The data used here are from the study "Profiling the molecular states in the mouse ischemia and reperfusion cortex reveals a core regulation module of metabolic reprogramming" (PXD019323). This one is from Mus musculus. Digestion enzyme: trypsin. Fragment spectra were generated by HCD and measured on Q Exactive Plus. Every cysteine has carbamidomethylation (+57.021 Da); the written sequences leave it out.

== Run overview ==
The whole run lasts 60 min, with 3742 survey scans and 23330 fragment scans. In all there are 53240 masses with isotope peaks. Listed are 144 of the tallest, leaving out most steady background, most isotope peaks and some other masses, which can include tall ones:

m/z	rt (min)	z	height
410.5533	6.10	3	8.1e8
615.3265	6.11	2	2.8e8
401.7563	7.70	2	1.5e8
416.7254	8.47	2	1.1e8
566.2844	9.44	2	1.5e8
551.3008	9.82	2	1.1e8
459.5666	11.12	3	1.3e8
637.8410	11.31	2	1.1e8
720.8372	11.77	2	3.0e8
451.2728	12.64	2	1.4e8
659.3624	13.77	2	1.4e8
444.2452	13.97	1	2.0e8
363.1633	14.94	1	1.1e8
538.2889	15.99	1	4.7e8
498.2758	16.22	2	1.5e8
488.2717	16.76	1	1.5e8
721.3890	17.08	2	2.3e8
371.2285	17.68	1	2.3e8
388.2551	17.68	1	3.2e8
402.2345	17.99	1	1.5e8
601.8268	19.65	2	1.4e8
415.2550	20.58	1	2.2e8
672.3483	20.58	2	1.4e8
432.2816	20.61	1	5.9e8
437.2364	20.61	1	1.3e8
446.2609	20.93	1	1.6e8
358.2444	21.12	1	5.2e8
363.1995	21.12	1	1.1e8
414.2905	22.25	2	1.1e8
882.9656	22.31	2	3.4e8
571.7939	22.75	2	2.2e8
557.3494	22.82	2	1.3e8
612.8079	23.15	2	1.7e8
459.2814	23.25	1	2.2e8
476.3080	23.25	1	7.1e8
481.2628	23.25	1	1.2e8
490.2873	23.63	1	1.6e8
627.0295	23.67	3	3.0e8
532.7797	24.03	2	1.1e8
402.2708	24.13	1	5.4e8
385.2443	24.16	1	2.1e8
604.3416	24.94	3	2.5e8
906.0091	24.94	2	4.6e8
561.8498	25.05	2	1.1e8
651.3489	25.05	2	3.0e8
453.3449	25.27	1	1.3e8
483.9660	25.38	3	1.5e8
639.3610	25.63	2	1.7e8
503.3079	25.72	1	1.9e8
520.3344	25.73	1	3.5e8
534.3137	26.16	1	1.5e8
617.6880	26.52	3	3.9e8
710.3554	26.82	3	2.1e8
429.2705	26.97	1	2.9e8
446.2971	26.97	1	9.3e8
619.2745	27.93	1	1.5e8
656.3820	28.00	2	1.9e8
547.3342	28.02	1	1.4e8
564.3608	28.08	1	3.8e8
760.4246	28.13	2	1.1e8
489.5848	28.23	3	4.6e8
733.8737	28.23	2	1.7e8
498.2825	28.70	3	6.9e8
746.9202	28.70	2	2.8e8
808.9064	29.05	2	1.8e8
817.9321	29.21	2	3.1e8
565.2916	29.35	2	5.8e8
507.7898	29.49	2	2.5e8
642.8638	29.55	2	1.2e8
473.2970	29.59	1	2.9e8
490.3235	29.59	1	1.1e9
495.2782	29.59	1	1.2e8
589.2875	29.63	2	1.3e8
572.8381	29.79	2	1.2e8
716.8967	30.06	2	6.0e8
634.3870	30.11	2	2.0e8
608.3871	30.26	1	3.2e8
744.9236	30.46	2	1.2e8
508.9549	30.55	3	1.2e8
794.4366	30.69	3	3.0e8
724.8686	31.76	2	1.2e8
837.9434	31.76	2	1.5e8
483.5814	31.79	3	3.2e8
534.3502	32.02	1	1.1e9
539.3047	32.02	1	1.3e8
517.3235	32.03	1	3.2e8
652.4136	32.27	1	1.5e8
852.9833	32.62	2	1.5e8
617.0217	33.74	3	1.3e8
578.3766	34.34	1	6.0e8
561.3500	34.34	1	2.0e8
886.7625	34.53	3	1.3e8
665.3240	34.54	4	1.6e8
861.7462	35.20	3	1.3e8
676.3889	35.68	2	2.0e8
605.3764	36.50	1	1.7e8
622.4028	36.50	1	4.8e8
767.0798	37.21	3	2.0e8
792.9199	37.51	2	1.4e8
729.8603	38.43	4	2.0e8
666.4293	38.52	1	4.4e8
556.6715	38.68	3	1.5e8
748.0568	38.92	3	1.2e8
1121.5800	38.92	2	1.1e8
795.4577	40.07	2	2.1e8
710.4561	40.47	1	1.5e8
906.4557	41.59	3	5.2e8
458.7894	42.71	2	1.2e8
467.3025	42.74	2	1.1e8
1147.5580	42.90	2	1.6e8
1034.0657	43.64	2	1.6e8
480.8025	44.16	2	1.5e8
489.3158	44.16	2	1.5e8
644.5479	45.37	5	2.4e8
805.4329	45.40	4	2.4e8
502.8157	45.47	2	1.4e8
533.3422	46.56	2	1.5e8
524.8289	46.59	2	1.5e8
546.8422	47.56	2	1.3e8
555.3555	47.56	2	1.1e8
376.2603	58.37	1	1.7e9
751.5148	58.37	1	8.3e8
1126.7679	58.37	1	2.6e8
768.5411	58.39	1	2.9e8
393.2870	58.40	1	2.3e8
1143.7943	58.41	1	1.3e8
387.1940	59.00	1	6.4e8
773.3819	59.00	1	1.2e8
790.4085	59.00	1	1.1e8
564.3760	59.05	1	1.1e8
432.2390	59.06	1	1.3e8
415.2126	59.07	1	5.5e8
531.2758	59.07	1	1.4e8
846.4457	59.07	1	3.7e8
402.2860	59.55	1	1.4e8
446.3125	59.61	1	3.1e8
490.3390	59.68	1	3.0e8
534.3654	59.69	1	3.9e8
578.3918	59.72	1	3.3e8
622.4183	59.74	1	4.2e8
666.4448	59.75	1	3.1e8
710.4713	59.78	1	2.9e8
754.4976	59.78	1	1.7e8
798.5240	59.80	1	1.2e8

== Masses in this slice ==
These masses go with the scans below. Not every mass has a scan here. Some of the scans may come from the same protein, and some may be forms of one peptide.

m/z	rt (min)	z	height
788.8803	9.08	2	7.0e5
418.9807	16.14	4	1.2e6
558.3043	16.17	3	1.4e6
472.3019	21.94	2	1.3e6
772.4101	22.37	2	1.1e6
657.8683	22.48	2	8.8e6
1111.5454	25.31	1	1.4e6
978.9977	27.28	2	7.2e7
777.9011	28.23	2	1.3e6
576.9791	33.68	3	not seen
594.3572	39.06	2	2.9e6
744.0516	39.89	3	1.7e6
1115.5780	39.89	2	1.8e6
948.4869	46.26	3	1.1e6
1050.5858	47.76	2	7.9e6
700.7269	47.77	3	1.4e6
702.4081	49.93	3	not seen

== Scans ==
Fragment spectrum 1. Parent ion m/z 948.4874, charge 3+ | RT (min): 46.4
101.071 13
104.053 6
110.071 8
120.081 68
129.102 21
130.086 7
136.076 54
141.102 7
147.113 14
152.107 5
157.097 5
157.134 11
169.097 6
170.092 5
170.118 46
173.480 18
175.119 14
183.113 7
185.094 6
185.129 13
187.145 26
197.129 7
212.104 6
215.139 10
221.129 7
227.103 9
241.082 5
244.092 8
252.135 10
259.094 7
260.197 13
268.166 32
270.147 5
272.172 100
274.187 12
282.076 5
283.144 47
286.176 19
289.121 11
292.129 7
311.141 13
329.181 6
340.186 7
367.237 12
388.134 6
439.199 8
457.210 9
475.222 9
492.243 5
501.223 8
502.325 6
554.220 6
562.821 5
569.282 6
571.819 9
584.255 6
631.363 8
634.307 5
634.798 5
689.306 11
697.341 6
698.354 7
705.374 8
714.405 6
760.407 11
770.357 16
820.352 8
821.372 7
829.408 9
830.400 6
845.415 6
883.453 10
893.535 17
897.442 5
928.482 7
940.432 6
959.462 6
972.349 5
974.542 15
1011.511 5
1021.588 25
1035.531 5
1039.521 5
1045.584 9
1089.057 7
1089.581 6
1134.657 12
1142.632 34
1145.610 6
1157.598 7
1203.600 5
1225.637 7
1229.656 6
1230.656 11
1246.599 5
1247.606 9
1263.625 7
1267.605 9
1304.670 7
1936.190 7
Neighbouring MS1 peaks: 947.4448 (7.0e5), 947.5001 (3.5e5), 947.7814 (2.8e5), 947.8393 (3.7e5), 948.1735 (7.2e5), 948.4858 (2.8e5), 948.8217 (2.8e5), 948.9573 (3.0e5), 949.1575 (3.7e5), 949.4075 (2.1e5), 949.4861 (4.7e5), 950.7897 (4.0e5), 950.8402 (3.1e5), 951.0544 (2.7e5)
Annotated peaks:
y1 +K	147.113
y2 +I	260.197
y3 2+ +L	187.145
y4 +E	502.325
y5 +E	631.363
y6 +E	760.407
y8 +TI	974.542
y9 +A	1045.584
y10 +P	1142.632
y10 2+	571.819
y11 +S	1229.656
y18 2+	1089.057
y19 2+ +L	1145.610
b2 +FY	311.141
b3 +Q	439.199
b4 +D	554.220
b9	1267.605
b9 2+	634.307
y1-H2O	129.102
y1-NH3	130.086
y10-H2O 2+	562.821
a2	283.144
internal PAT-H2O	252.135
internal ATI-H2O	268.166
internal PAT	270.147
internal ATI	286.176
internal EEE	388.134
internal IEEE	501.223
imm(Q)	101.071
imm(F)	120.081
imm(Y)	136.076
Possible identities:
1) FYQDLK[hydroxyisobutyryl]DRDVTFSPATIEEELIK, probability 90%
From: Mesencephalic astrocyte-derived neurotrophic factor (Manf, Q9CXI5)

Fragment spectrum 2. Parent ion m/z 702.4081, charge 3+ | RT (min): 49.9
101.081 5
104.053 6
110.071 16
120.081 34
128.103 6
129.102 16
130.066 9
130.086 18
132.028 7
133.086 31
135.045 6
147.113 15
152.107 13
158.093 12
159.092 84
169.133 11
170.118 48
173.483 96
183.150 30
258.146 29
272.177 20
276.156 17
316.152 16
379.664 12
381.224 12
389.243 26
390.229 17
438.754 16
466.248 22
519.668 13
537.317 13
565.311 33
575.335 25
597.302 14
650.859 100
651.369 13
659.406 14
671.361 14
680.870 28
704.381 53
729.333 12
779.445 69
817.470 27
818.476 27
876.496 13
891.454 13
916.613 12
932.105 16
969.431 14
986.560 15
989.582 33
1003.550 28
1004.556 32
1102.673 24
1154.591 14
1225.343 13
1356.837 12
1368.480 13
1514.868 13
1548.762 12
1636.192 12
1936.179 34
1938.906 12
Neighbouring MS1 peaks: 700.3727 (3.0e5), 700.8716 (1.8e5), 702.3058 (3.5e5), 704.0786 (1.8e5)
Annotated peaks:
y1 +K	147.113
y2 +E	276.156
y3 +I	389.243
y5 +SV	575.335
y6 +E	704.381
y7 +I	817.470
y8 +W	1003.550
b4	466.248
b5 +V	565.311
b6 +K[hydroxyisobutyryl]	779.445
b6 2+	390.229
b7 +P	876.496
b7 2+	438.754
b8 +L	989.582
b9 +I	1102.673
y1-H2O	129.102
y1-NH3	130.086
y2-H2O	258.146
y2-NH3 2+	130.066
b6-H2O 2+	381.224
a5	537.317
internal ESV	316.152
imm(H)	110.071
imm(W)	159.092
y7 M+1	818.476
y8 M+1	1004.556
Possible identities:
1) LNTHVK[hydroxyisobutyryl]PLIWIESVIEK, probability 90%
From: AP-1 complex subunit mu-1 (Ap1m1, P35585)

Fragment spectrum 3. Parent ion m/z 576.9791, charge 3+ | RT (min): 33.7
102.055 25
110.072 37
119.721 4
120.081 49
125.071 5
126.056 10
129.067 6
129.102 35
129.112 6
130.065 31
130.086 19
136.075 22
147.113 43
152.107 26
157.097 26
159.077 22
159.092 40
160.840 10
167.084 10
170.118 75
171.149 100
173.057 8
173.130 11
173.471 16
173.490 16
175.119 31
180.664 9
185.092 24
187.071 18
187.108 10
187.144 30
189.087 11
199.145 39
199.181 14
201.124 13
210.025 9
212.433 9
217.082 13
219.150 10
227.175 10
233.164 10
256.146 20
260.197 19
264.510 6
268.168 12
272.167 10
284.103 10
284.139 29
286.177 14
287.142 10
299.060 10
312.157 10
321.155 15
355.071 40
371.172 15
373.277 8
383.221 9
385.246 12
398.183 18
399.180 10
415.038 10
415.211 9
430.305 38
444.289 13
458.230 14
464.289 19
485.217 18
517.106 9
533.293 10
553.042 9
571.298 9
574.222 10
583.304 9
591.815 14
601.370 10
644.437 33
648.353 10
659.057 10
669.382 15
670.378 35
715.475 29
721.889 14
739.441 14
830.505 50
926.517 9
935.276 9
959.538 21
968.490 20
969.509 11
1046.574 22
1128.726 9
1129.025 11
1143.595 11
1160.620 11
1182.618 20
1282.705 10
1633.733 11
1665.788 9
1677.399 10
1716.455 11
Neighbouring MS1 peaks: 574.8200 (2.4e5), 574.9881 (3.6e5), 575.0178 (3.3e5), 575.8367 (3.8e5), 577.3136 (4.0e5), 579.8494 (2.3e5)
Annotated peaks:
y1 +K	147.113
y2 +I	260.197
y3 +L	373.277
y3 2+	187.144
y4 +G	430.305
y5 +K[hydroxyisobutyryl]	644.437
y6 +A	715.475
y7 +D	830.505
y8 +E	959.538
y9 +S	1046.574
y10 +N	1160.620
b2 +VV	199.145
b3 +S	286.177
y1-H2O	129.102
y1-NH3	130.086
y10-NH3	1143.595
b3-H2O	268.168
a2	171.149
precursor-NH3 3+	571.298
internal SPW	371.172
internal K[hydroxyisobutyryl]GL	385.246
internal PWN	398.183
internal SPWN	485.217
imm(E)	102.055
imm(W)	159.092
Possible identities:
1) VVSPWNSEDAK[hydroxyisobutyryl]GLIK, probability 90%
From: Pyruvate dehydrogenase E1 component subunit beta, mitochondrial (Pdhb, Q9D051)

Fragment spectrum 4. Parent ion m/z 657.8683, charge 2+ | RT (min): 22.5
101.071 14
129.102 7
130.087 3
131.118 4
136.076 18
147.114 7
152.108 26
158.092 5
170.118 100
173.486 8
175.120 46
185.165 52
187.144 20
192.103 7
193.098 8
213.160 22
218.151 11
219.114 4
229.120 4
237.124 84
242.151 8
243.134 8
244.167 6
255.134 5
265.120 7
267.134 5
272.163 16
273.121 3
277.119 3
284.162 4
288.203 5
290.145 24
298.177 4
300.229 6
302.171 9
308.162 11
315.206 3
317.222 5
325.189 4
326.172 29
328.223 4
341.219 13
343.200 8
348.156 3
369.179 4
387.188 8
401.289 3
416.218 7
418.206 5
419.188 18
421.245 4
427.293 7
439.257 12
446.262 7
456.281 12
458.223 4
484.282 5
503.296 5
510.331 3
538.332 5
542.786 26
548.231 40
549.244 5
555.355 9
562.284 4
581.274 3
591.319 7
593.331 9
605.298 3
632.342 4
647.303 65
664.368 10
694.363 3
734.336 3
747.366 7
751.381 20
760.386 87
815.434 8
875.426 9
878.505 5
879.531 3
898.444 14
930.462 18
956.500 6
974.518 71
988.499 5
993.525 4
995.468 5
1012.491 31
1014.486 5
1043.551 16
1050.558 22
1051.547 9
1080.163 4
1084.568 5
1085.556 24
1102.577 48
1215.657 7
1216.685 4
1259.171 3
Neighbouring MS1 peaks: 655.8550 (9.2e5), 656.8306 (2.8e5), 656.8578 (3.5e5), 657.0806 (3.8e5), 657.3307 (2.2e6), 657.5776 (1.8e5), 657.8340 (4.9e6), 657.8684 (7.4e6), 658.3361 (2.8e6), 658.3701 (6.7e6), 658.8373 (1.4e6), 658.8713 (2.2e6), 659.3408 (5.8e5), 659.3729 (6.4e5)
Annotated peaks:
y1 +R	175.120
y2 +D	290.145
y3 +E	419.188
y4 +E	548.231
y5 +V	647.303
y6 +L	760.386
y7 +K[hydroxyisobutyryl]	974.518
y8 +Q	1102.577
y9 +L	1215.657
b2 +VL	213.160
b3 +Q	341.219
b4 +K[hydroxyisobutyryl]	555.355
y1-NH3	158.092
y2-NH3	273.121
y7-H2O	956.500
y8-H2O	1084.568
y8-NH3	1085.556
y8-H2O 2+	542.786
a2	185.165
internal VE	229.120
internal LQ	242.151
internal K[hydroxyisobutyryl]L-CO	300.229
internal QK[hydroxyisobutyryl]-CO	315.206
internal K[hydroxyisobutyryl]L	328.223
internal QK[hydroxyisobutyryl]	343.200
internal K[hydroxyisobutyryl]LV	427.293
internal LQK[hydroxyisobutyryl]	456.281
imm(Q)	101.071
Possible identities:
1) VLQK[hydroxyisobutyryl]LVEEDR, probability 90%
From: Proline-rich transmembrane protein 2 (Prrt2, E9PUL5)

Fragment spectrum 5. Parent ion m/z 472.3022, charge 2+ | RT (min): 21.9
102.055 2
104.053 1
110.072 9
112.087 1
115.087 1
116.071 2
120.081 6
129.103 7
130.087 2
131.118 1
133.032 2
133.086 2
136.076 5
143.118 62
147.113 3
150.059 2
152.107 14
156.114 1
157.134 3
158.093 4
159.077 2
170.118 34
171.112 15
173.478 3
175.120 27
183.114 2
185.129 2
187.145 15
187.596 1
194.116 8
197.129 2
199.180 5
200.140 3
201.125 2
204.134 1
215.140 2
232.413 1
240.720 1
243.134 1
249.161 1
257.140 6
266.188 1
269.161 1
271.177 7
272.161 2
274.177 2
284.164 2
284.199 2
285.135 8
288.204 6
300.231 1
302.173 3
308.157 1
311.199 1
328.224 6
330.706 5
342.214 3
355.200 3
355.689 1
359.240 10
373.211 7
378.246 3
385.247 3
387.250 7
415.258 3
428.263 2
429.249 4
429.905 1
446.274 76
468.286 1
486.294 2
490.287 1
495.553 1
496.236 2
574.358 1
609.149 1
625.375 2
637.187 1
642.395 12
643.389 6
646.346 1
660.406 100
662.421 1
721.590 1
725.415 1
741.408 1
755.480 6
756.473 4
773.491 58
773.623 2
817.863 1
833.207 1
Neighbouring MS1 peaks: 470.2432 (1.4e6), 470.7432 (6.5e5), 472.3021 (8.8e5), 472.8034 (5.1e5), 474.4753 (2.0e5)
Annotated peaks:
y1 +R	175.120
y2 +I	288.204
y3 +A	359.240
y4 +S	446.274
y5 +K[hydroxyisobutyryl]	660.406
y5 2+	330.706
y6 +I	773.491
y6 2+	387.250
b2 +GL	171.112
b3 +I	284.199
b7 2+	385.247
y1-NH3	158.093
y2-NH3	271.177
y3-NH3	342.214
y4-H2O	428.263
y4-NH3	429.249
y5-H2O	642.395
y5-NH3	643.389
y6-H2O	755.480
y6-NH3	756.473
y6-H2O 2+	378.246
b3-H2O	266.188
a2	143.118
internal AI-CO	157.134
internal SA	159.077
internal AI	185.129
internal SAI	272.161
internal K[hydroxyisobutyryl]S-CO	274.177
internal IK[hydroxyisobutyryl]-CO	300.231
internal K[hydroxyisobutyryl]S	302.173
internal IK[hydroxyisobutyryl]	328.224
internal K[hydroxyisobutyryl]SA-H2O	355.200
internal K[hydroxyisobutyryl]SA	373.211
internal IK[hydroxyisobutyryl]S	415.258
internal IK[hydroxyisobutyryl]SA	486.294
imm(R-NH3)	112.087
Possible identities:
1) GLIK[hydroxyisobutyryl]SAIR, probability 90%
From: Pyruvate dehydrogenase E1 component subunit beta, mitochondrial (Pdhb, Q9D051)

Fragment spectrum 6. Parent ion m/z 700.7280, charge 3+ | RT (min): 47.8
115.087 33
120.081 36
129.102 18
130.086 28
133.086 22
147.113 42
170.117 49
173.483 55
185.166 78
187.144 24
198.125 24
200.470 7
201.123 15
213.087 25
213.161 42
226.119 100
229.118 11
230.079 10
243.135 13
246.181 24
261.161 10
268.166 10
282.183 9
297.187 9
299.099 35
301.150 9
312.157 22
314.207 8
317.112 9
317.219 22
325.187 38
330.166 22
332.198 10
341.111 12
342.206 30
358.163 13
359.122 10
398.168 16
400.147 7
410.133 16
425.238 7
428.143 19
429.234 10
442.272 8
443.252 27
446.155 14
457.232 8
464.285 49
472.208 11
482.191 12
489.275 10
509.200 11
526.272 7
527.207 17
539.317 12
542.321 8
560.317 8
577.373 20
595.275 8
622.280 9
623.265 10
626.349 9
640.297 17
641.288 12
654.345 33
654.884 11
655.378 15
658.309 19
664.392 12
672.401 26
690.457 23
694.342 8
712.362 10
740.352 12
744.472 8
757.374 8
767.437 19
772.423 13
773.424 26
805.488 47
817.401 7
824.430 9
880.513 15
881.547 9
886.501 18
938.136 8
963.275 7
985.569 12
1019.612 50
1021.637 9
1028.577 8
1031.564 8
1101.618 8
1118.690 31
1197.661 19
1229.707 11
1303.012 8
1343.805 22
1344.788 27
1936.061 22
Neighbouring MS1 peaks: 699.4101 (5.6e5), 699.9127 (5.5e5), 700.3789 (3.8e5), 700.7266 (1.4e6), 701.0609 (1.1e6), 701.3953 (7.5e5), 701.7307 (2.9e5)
Annotated peaks:
y1 +K	147.113
y2 +V	246.181
y3 +A	317.219
y4 +F	464.285
y5 +I	577.373
y6 +I	690.457
y7 +D	805.488
y8 +K[hydroxyisobutyryl]	1019.612
y9 +V	1118.690
y11 +PQ	1343.805
y11 2+	672.401
b2 +VL	213.161
b3 +E	342.206
b4 +D	457.232
b6 +NS	658.309
b7 +V	757.374
y1-H2O	129.102
y1-NH3	130.086
y10-NH3	1229.707
b6-H2O	640.297
b6-NH3	641.288
b7-NH3	740.352
b17-H2O	1936.061
a2	185.166
a3	314.207
a4	429.234
internal DNS-H2O	299.099
internal NSV	301.150
internal DNS	317.112
internal VPQ	325.187
internal IFA	332.198
internal EDN-H2O	341.111
internal LED	358.163
internal EDN	359.122
internal K[hydroxyisobutyryl]DI	443.252
internal EDNS	446.155
internal LEDN	472.208
internal DIIF	489.275
internal PQVK[hydroxyisobutyryl]	539.317
internal VK[hydroxyisobutyryl]DI	542.321
internal PQVK[hydroxyisobutyryl]D	654.345
internal PQVK[hydroxyisobutyryl]DI	767.437
imm(F)	120.081
Possible identities:
1) VLEDNSVPQVK[hydroxyisobutyryl]DIIFAVK, probability 90%
From: Pyruvate dehydrogenase E1 component subunit beta, mitochondrial (Pdhb, Q9D051)

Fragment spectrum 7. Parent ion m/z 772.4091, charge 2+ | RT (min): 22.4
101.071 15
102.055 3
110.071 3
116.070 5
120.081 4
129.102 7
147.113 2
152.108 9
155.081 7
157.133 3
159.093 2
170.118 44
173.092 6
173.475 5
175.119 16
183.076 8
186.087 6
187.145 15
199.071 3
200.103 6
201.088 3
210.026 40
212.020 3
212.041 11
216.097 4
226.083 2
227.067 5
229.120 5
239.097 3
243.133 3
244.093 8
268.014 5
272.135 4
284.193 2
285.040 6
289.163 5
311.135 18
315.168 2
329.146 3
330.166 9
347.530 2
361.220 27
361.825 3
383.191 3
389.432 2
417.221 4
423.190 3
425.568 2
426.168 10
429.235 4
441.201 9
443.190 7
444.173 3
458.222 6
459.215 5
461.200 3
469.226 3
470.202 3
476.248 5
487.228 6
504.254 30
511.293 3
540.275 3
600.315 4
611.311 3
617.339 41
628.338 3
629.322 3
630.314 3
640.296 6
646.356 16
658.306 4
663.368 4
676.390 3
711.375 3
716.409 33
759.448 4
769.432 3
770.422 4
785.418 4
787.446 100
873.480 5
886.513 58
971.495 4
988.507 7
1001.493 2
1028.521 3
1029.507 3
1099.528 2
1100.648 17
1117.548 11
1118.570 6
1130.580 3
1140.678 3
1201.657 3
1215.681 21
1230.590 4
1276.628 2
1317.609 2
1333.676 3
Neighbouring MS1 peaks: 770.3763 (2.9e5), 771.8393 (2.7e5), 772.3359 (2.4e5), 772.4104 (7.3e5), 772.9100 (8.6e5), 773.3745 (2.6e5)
Annotated peaks:
y1 +R	175.119
y2 +N	289.163
y3 +Q	417.221
y4 +S	504.254
y5 +L	617.339
y6 +V	716.409
y7 +A	787.446
y8 +V	886.513
y9 +K[hydroxyisobutyryl]	1100.648
y10 +D	1215.681
b2 +EA	201.088
b3 +Q	329.146
b4 +D	444.173
b5 +K[hydroxyisobutyryl]	658.306
b11 2+	628.338
y2-NH3	272.135
y4-NH3	487.228
y5-NH3	600.315
y7-H2O	769.432
y7-NH3	770.422
y11-H2O 2+	663.368
b2-H2O	183.076
b3-H2O	311.135
b4-H2O	426.168
b5-H2O	640.296
a1	102.055
a2	173.092
a5	630.314
internal AQ	200.103
internal SQ	216.097
internal QD	244.093
internal DK[hydroxyisobutyryl]	330.166
internal DK[hydroxyisobutyryl]V	429.235
internal QDK[hydroxyisobutyryl]	458.222
imm(Q)	101.071
Possible identities:
1) EAQDK[hydroxyisobutyryl]VAVLSQNR, probability 90%
From: Acetyl-CoA acetyltransferase, cytosolic (Acat2, Q8CAY6)

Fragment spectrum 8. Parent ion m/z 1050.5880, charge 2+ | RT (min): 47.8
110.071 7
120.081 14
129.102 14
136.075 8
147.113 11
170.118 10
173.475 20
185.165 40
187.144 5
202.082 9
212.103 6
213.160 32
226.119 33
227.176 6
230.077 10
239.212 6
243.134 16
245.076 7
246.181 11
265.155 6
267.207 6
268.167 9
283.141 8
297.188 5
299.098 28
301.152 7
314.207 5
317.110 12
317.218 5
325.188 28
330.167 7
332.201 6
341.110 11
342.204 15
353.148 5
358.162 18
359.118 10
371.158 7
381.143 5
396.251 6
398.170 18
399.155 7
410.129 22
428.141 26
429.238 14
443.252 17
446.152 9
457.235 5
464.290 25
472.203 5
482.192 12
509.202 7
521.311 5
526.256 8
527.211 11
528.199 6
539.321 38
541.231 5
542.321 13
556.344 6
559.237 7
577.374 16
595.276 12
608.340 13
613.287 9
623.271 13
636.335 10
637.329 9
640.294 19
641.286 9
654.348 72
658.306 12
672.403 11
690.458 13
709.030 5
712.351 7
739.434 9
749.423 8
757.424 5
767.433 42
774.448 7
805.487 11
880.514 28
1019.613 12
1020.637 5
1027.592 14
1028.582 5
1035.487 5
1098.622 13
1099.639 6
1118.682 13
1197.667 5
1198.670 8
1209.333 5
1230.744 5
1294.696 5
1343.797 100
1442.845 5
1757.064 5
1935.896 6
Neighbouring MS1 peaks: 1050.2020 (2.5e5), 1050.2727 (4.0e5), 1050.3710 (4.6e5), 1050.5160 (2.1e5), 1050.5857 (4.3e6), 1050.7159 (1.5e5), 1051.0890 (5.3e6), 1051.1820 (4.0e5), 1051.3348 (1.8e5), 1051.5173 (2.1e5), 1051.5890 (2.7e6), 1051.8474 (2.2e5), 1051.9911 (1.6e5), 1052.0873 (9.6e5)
Same neutral mass as scan 6, at another charge and at about the same time. The peaks in common include scan 6's y4, y5, y6, y7, y8, y9, y11 and y11 2+.
Annotated peaks:
y1 +K	147.113
y2 +V	246.181
y3 +A	317.218
y4 +F	464.290
y5 +I	577.374
y6 +I	690.458
y7 +D	805.487
y8 +K[hydroxyisobutyryl]	1019.613
y9 +V	1118.682
y11 +PQ	1343.797
y11 2+	672.403
y12 +V	1442.845
b2 +VL	213.160
b3 +E	342.204
b4 +D	457.235
b6 +NS	658.306
y1-H2O	129.102
b6-H2O	640.294
b6-NH3	641.286
a2	185.165
a3	314.207
a4	429.238
internal NSV-H2O	283.141
internal DNS-H2O	299.098
internal NSV	301.152
internal DNS	317.110
internal VPQ	325.188
internal IFA	332.201
internal EDN-H2O	341.110
internal LED	358.162
internal EDN	359.118
internal K[hydroxyisobutyryl]DI	443.252
internal EDNS	446.152
internal LEDN	472.203
internal PQVK[hydroxyisobutyryl]	539.321
internal VK[hydroxyisobutyryl]DI	542.321
internal PQVK[hydroxyisobutyryl]D	654.348
internal PQVK[hydroxyisobutyryl]DI	767.433
imm(F)	120.081
Possible identities:
1) VLEDNSVPQVK[hydroxyisobutyryl]DIIFAVK, probability 90%
From: Pyruvate dehydrogenase E1 component subunit beta, mitochondrial (Pdhb, Q9D051)

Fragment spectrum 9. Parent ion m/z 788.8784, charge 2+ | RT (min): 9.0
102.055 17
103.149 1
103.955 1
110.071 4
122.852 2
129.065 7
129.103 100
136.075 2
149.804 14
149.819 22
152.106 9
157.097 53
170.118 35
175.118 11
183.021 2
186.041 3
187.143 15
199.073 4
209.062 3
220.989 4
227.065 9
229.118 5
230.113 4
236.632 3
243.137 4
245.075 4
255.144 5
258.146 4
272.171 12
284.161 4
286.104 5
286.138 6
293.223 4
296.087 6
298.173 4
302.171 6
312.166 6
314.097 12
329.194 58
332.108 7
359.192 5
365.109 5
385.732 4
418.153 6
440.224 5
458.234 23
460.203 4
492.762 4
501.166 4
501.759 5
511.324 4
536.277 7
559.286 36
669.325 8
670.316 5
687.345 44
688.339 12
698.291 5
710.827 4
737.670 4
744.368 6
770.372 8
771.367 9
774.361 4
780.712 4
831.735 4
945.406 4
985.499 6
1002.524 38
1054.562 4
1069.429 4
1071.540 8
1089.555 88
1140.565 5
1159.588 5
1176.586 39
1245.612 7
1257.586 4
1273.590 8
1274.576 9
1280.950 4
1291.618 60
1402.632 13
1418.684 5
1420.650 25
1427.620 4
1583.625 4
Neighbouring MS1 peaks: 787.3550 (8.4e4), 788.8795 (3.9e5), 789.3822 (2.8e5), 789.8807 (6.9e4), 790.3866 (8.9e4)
Annotated peaks:
y1 +R	175.118
y2 +P	272.171
y3 +G	329.194
y4 +E	458.234
y5 +T	559.286
y6 +Q	687.345
y8 +K[hydroxyisobutyryl]T	1002.524
y8 2+	501.759
y9 +S	1089.555
y10 +S	1176.586
y11 +D	1291.618
y12 +E	1420.650
y12 2+	710.827
b2 +GV	157.097
b3 +E	286.138
b13	1402.632
y2-NH3	255.144
y3-NH3	312.166
y4-H2O	440.224
y6-H2O	669.325
y6-NH3	670.316
y7-H2O	770.372
y7-NH3	771.367
y8-NH3	985.499
y8-H2O 2+	492.762
y9-H2O	1071.540
y9-H2O 2+	536.277
y11-H2O	1273.590
y11-NH3	1274.576
a2	129.103
a3	258.146
internal ED-H2O	227.065
internal VE	229.118
internal TQ	230.113
internal ED	245.075
internal SK[hydroxyisobutyryl]-H2O	284.161
internal SK[hydroxyisobutyryl]	302.171
internal EDS-H2O	314.097
internal EDS	332.108
internal TQTE	460.203
imm(E)	102.055
Possible identities:
1) GVEDSSK[hydroxyisobutyryl]TQTEGPR, probability 90%
From: Proline-rich transmembrane protein 2 (Prrt2, E9PUL5)

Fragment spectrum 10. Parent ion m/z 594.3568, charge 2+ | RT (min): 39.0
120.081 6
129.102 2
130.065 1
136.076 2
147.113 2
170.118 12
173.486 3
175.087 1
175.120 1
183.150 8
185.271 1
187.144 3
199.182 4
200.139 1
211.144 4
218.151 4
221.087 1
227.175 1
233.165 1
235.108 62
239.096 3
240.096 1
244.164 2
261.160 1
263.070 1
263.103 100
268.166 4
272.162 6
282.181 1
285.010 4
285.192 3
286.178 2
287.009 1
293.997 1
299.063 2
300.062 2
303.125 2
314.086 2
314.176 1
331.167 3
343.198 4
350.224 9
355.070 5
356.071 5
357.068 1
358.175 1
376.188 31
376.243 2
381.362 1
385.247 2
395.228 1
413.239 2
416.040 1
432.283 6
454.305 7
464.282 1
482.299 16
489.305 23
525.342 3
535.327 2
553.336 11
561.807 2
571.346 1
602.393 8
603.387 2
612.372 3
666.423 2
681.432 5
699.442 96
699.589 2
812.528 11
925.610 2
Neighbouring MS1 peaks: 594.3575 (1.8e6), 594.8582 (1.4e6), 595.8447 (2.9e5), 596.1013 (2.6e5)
Annotated peaks:
y1 +K	147.113
y2 +A	218.151
y3 +K[hydroxyisobutyryl]	432.283
y4 +G	489.305
y5 +I	602.393
y6 +P	699.442
y6 2+	350.224
y7 +I	812.528
y8 +L	925.610
b2 +DF	263.103
b3 +L	376.188
y1-H2O	129.102
y2-H2O	200.139
b3-H2O	358.175
a2	235.108
internal IP-CO	183.150
internal LI-CO	199.182
internal IP	211.144
internal LI	227.175
internal FL-CO	233.165
internal GK[hydroxyisobutyryl]-CO	244.164
internal FL	261.160
internal PIG	268.166
internal GK[hydroxyisobutyryl]	272.162
internal K[hydroxyisobutyryl]A	286.178
internal GK[hydroxyisobutyryl]A	343.198
internal IGK[hydroxyisobutyryl]	385.247
internal PIGK[hydroxyisobutyryl]	482.299
internal PIGK[hydroxyisobutyryl]A	553.336
imm(F)	120.081
Possible identities:
1) DFLIPIGK[hydroxyisobutyryl]AK, probability 90%
From: Pyruvate dehydrogenase E1 component subunit beta, mitochondrial (Pdhb, Q9D051)

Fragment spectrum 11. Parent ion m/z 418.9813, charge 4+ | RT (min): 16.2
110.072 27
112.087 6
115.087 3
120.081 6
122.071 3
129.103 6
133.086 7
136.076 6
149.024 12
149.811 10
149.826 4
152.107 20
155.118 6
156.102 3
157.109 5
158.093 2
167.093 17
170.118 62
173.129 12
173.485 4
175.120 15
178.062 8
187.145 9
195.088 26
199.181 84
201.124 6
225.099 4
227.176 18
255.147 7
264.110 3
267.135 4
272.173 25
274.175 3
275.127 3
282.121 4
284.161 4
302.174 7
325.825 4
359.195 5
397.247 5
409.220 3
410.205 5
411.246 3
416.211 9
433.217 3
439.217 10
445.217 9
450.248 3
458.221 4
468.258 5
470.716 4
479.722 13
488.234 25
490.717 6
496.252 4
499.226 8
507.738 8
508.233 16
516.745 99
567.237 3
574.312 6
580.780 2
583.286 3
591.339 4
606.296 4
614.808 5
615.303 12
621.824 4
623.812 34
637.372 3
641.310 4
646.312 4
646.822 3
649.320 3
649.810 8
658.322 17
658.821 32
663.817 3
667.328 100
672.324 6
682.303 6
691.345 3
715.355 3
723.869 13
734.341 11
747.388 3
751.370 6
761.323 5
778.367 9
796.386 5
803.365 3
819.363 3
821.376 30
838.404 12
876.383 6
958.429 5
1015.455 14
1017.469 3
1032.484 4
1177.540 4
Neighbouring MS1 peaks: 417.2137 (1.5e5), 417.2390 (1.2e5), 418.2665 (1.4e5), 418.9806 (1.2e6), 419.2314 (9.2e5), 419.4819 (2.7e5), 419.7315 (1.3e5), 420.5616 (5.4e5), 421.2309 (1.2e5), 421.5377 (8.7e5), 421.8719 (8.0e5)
Annotated peaks:
y1 +R	175.120
y2 +P	272.173
y4 +YR	591.339
y5 +C	751.370
y6 +S	838.404
y7 2+ +H	488.234
y7 3+	325.825
y8 +G	1032.484
y8 2+	516.745
y9 2+ +K[hydroxyisobutyryl]	623.812
y9 3+	416.211
y10 2+ +S	667.328
y10 3+	445.217
y11 2+ +L	723.869
b2 +LL	227.176
y1-H2O	157.109
y1-NH3	158.093
y2-NH3	255.147
y3-NH3	411.246
y4-NH3	574.312
y5-NH3	734.341
y6-NH3	821.376
y7-NH3	958.429
y7-NH3 2+	479.722
y8-NH3	1015.455
y8-H2O 2+	507.738
y8-NH3 2+	508.233
y9-NH3 2+	615.303
y10-H2O 2+	658.322
y10-NH3 2+	658.821
y11-NH3 2+	715.355
b10-NH3 2+	614.808
a2	199.181
internal GH-CO	167.093
internal LS-CO	173.129
internal GH	195.088
internal LS	201.124
internal HS	225.099
internal GHS-H2O	264.110
internal SK[hydroxyisobutyryl]-CO	274.175
internal GHS	282.121
internal SK[hydroxyisobutyryl]-H2O	284.161
internal SK[hydroxyisobutyryl]	302.174
internal SK[hydroxyisobutyryl]G	359.195
internal K[hydroxyisobutyryl]GH	409.220
internal SK[hydroxyisobutyryl]GH	496.252
internal SCYR	567.237
imm(H)	110.072
imm(R-NH3)	112.087
imm(Y)	136.076
Possible identities:
1) LLLSK[hydroxyisobutyryl]GHSCYRPR, probability 90%
From: Small ribosomal subunit protein eS6 (Rps6, P62754)

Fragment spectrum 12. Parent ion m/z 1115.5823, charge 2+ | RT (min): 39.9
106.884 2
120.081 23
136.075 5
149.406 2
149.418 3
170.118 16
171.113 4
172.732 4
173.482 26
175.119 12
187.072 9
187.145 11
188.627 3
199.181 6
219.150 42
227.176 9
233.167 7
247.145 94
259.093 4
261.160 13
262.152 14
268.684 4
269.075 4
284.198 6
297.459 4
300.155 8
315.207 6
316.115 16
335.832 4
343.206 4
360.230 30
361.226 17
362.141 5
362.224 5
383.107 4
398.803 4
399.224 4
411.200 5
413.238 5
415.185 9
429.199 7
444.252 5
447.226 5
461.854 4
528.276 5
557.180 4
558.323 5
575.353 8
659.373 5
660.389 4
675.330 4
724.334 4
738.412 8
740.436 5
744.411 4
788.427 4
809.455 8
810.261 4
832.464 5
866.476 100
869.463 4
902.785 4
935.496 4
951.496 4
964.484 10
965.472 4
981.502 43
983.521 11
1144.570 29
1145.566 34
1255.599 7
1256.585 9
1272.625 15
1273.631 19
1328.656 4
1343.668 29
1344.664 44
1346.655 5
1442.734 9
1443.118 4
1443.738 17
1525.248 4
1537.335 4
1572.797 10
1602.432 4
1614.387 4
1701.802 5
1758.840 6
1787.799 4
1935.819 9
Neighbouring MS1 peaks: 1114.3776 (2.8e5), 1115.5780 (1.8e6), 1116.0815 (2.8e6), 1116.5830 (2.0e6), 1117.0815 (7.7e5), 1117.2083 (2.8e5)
Annotated peaks:
y1 +R	175.119
y2 +S	262.152
y4 +K[hydroxyisobutyryl]V	575.353
y5 +Y	738.412
y6 +A	809.455
y7 +G	866.476
y8 +D	981.502
y9 +Y	1144.570
y10 +Q	1272.625
y11 +A	1343.668
y12 +V	1442.734
b2 +VF	247.145
b3 +L	360.230
b6 +LGE	659.373
b7 +E	788.427
y3-H2O	343.206
y4-NH3	558.323
y8-NH3	964.484
y10-NH3	1255.599
b12-H2O	1346.655
a2	219.150
internal LG	171.113
internal GE	187.072
internal LL-CO	199.181
internal LL	227.176
internal FL-CO	233.167
internal EE	259.093
internal FL	261.160
internal LLG	284.198
internal LGE	300.155
internal GEE	316.115
internal LLGE	413.238
internal GEEV	415.185
internal LGEE	429.199
imm(F)	120.081
imm(Y)	136.075
y9 M+1	1145.566
y10 M+1	1273.631
y11 M+1	1344.664
Possible identities:
1) VFLLGEEVAQYDGAYK[hydroxyisobutyryl]VSR, probability 90%
From: Pyruvate dehydrogenase E1 component subunit beta, mitochondrial (Pdhb, Q9D051)

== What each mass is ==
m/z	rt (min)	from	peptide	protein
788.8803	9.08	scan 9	GVEDSSK[hydroxyisobutyryl]TQTEGPR	Prrt2
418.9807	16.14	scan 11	LLLSK[hydroxyisobutyryl]GHSCYRPR	Rps6
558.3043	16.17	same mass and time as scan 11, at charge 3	LLLSK[hydroxyisobutyryl]GHSCYRPR	Rps6
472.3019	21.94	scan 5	GLIK[hydroxyisobutyryl]SAIR	Pdhb
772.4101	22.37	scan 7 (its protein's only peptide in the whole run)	EAQDK[hydroxyisobutyryl]VAVLSQNR	Acat2 (rests on one peptide)
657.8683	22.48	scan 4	VLQK[hydroxyisobutyryl]LVEEDR	Prrt2
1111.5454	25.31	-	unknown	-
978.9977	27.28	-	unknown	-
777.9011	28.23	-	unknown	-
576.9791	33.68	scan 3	VVSPWNSEDAK[hydroxyisobutyryl]GLIK	Pdhb
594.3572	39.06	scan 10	DFLIPIGK[hydroxyisobutyryl]AK	Pdhb
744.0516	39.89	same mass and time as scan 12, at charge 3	VFLLGEEVAQYDGAYK[hydroxyisobutyryl]VSR	Pdhb
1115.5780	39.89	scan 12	VFLLGEEVAQYDGAYK[hydroxyisobutyryl]VSR	Pdhb
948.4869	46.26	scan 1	FYQDLK[hydroxyisobutyryl]DRDVTFSPATIEEELIK	Manf
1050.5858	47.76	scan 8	VLEDNSVPQVK[hydroxyisobutyryl]DIIFAVK	Pdhb
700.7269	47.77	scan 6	VLEDNSVPQVK[hydroxyisobutyryl]DIIFAVK	Pdhb
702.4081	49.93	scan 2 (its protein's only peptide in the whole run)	LNTHVK[hydroxyisobutyryl]PLIWIESVIEK	Ap1m1 (rests on one peptide)

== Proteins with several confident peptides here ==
- Scans 3, 5, 6, 8, 10 and 12: 5 peptides of Pyruvate dehydrogenase E1 component subunit beta, mitochondrial (Pdhb, Q9D051). These scans cover residues 53-71, 174-192, 220-229 and 337-354 of its 359 residues.
- Scans 4 and 9: 2 peptides of Proline-rich transmembrane protein 2 (Prrt2, E9PUL5). These scans cover residues 13-26 and 224-233 of its 346 residues.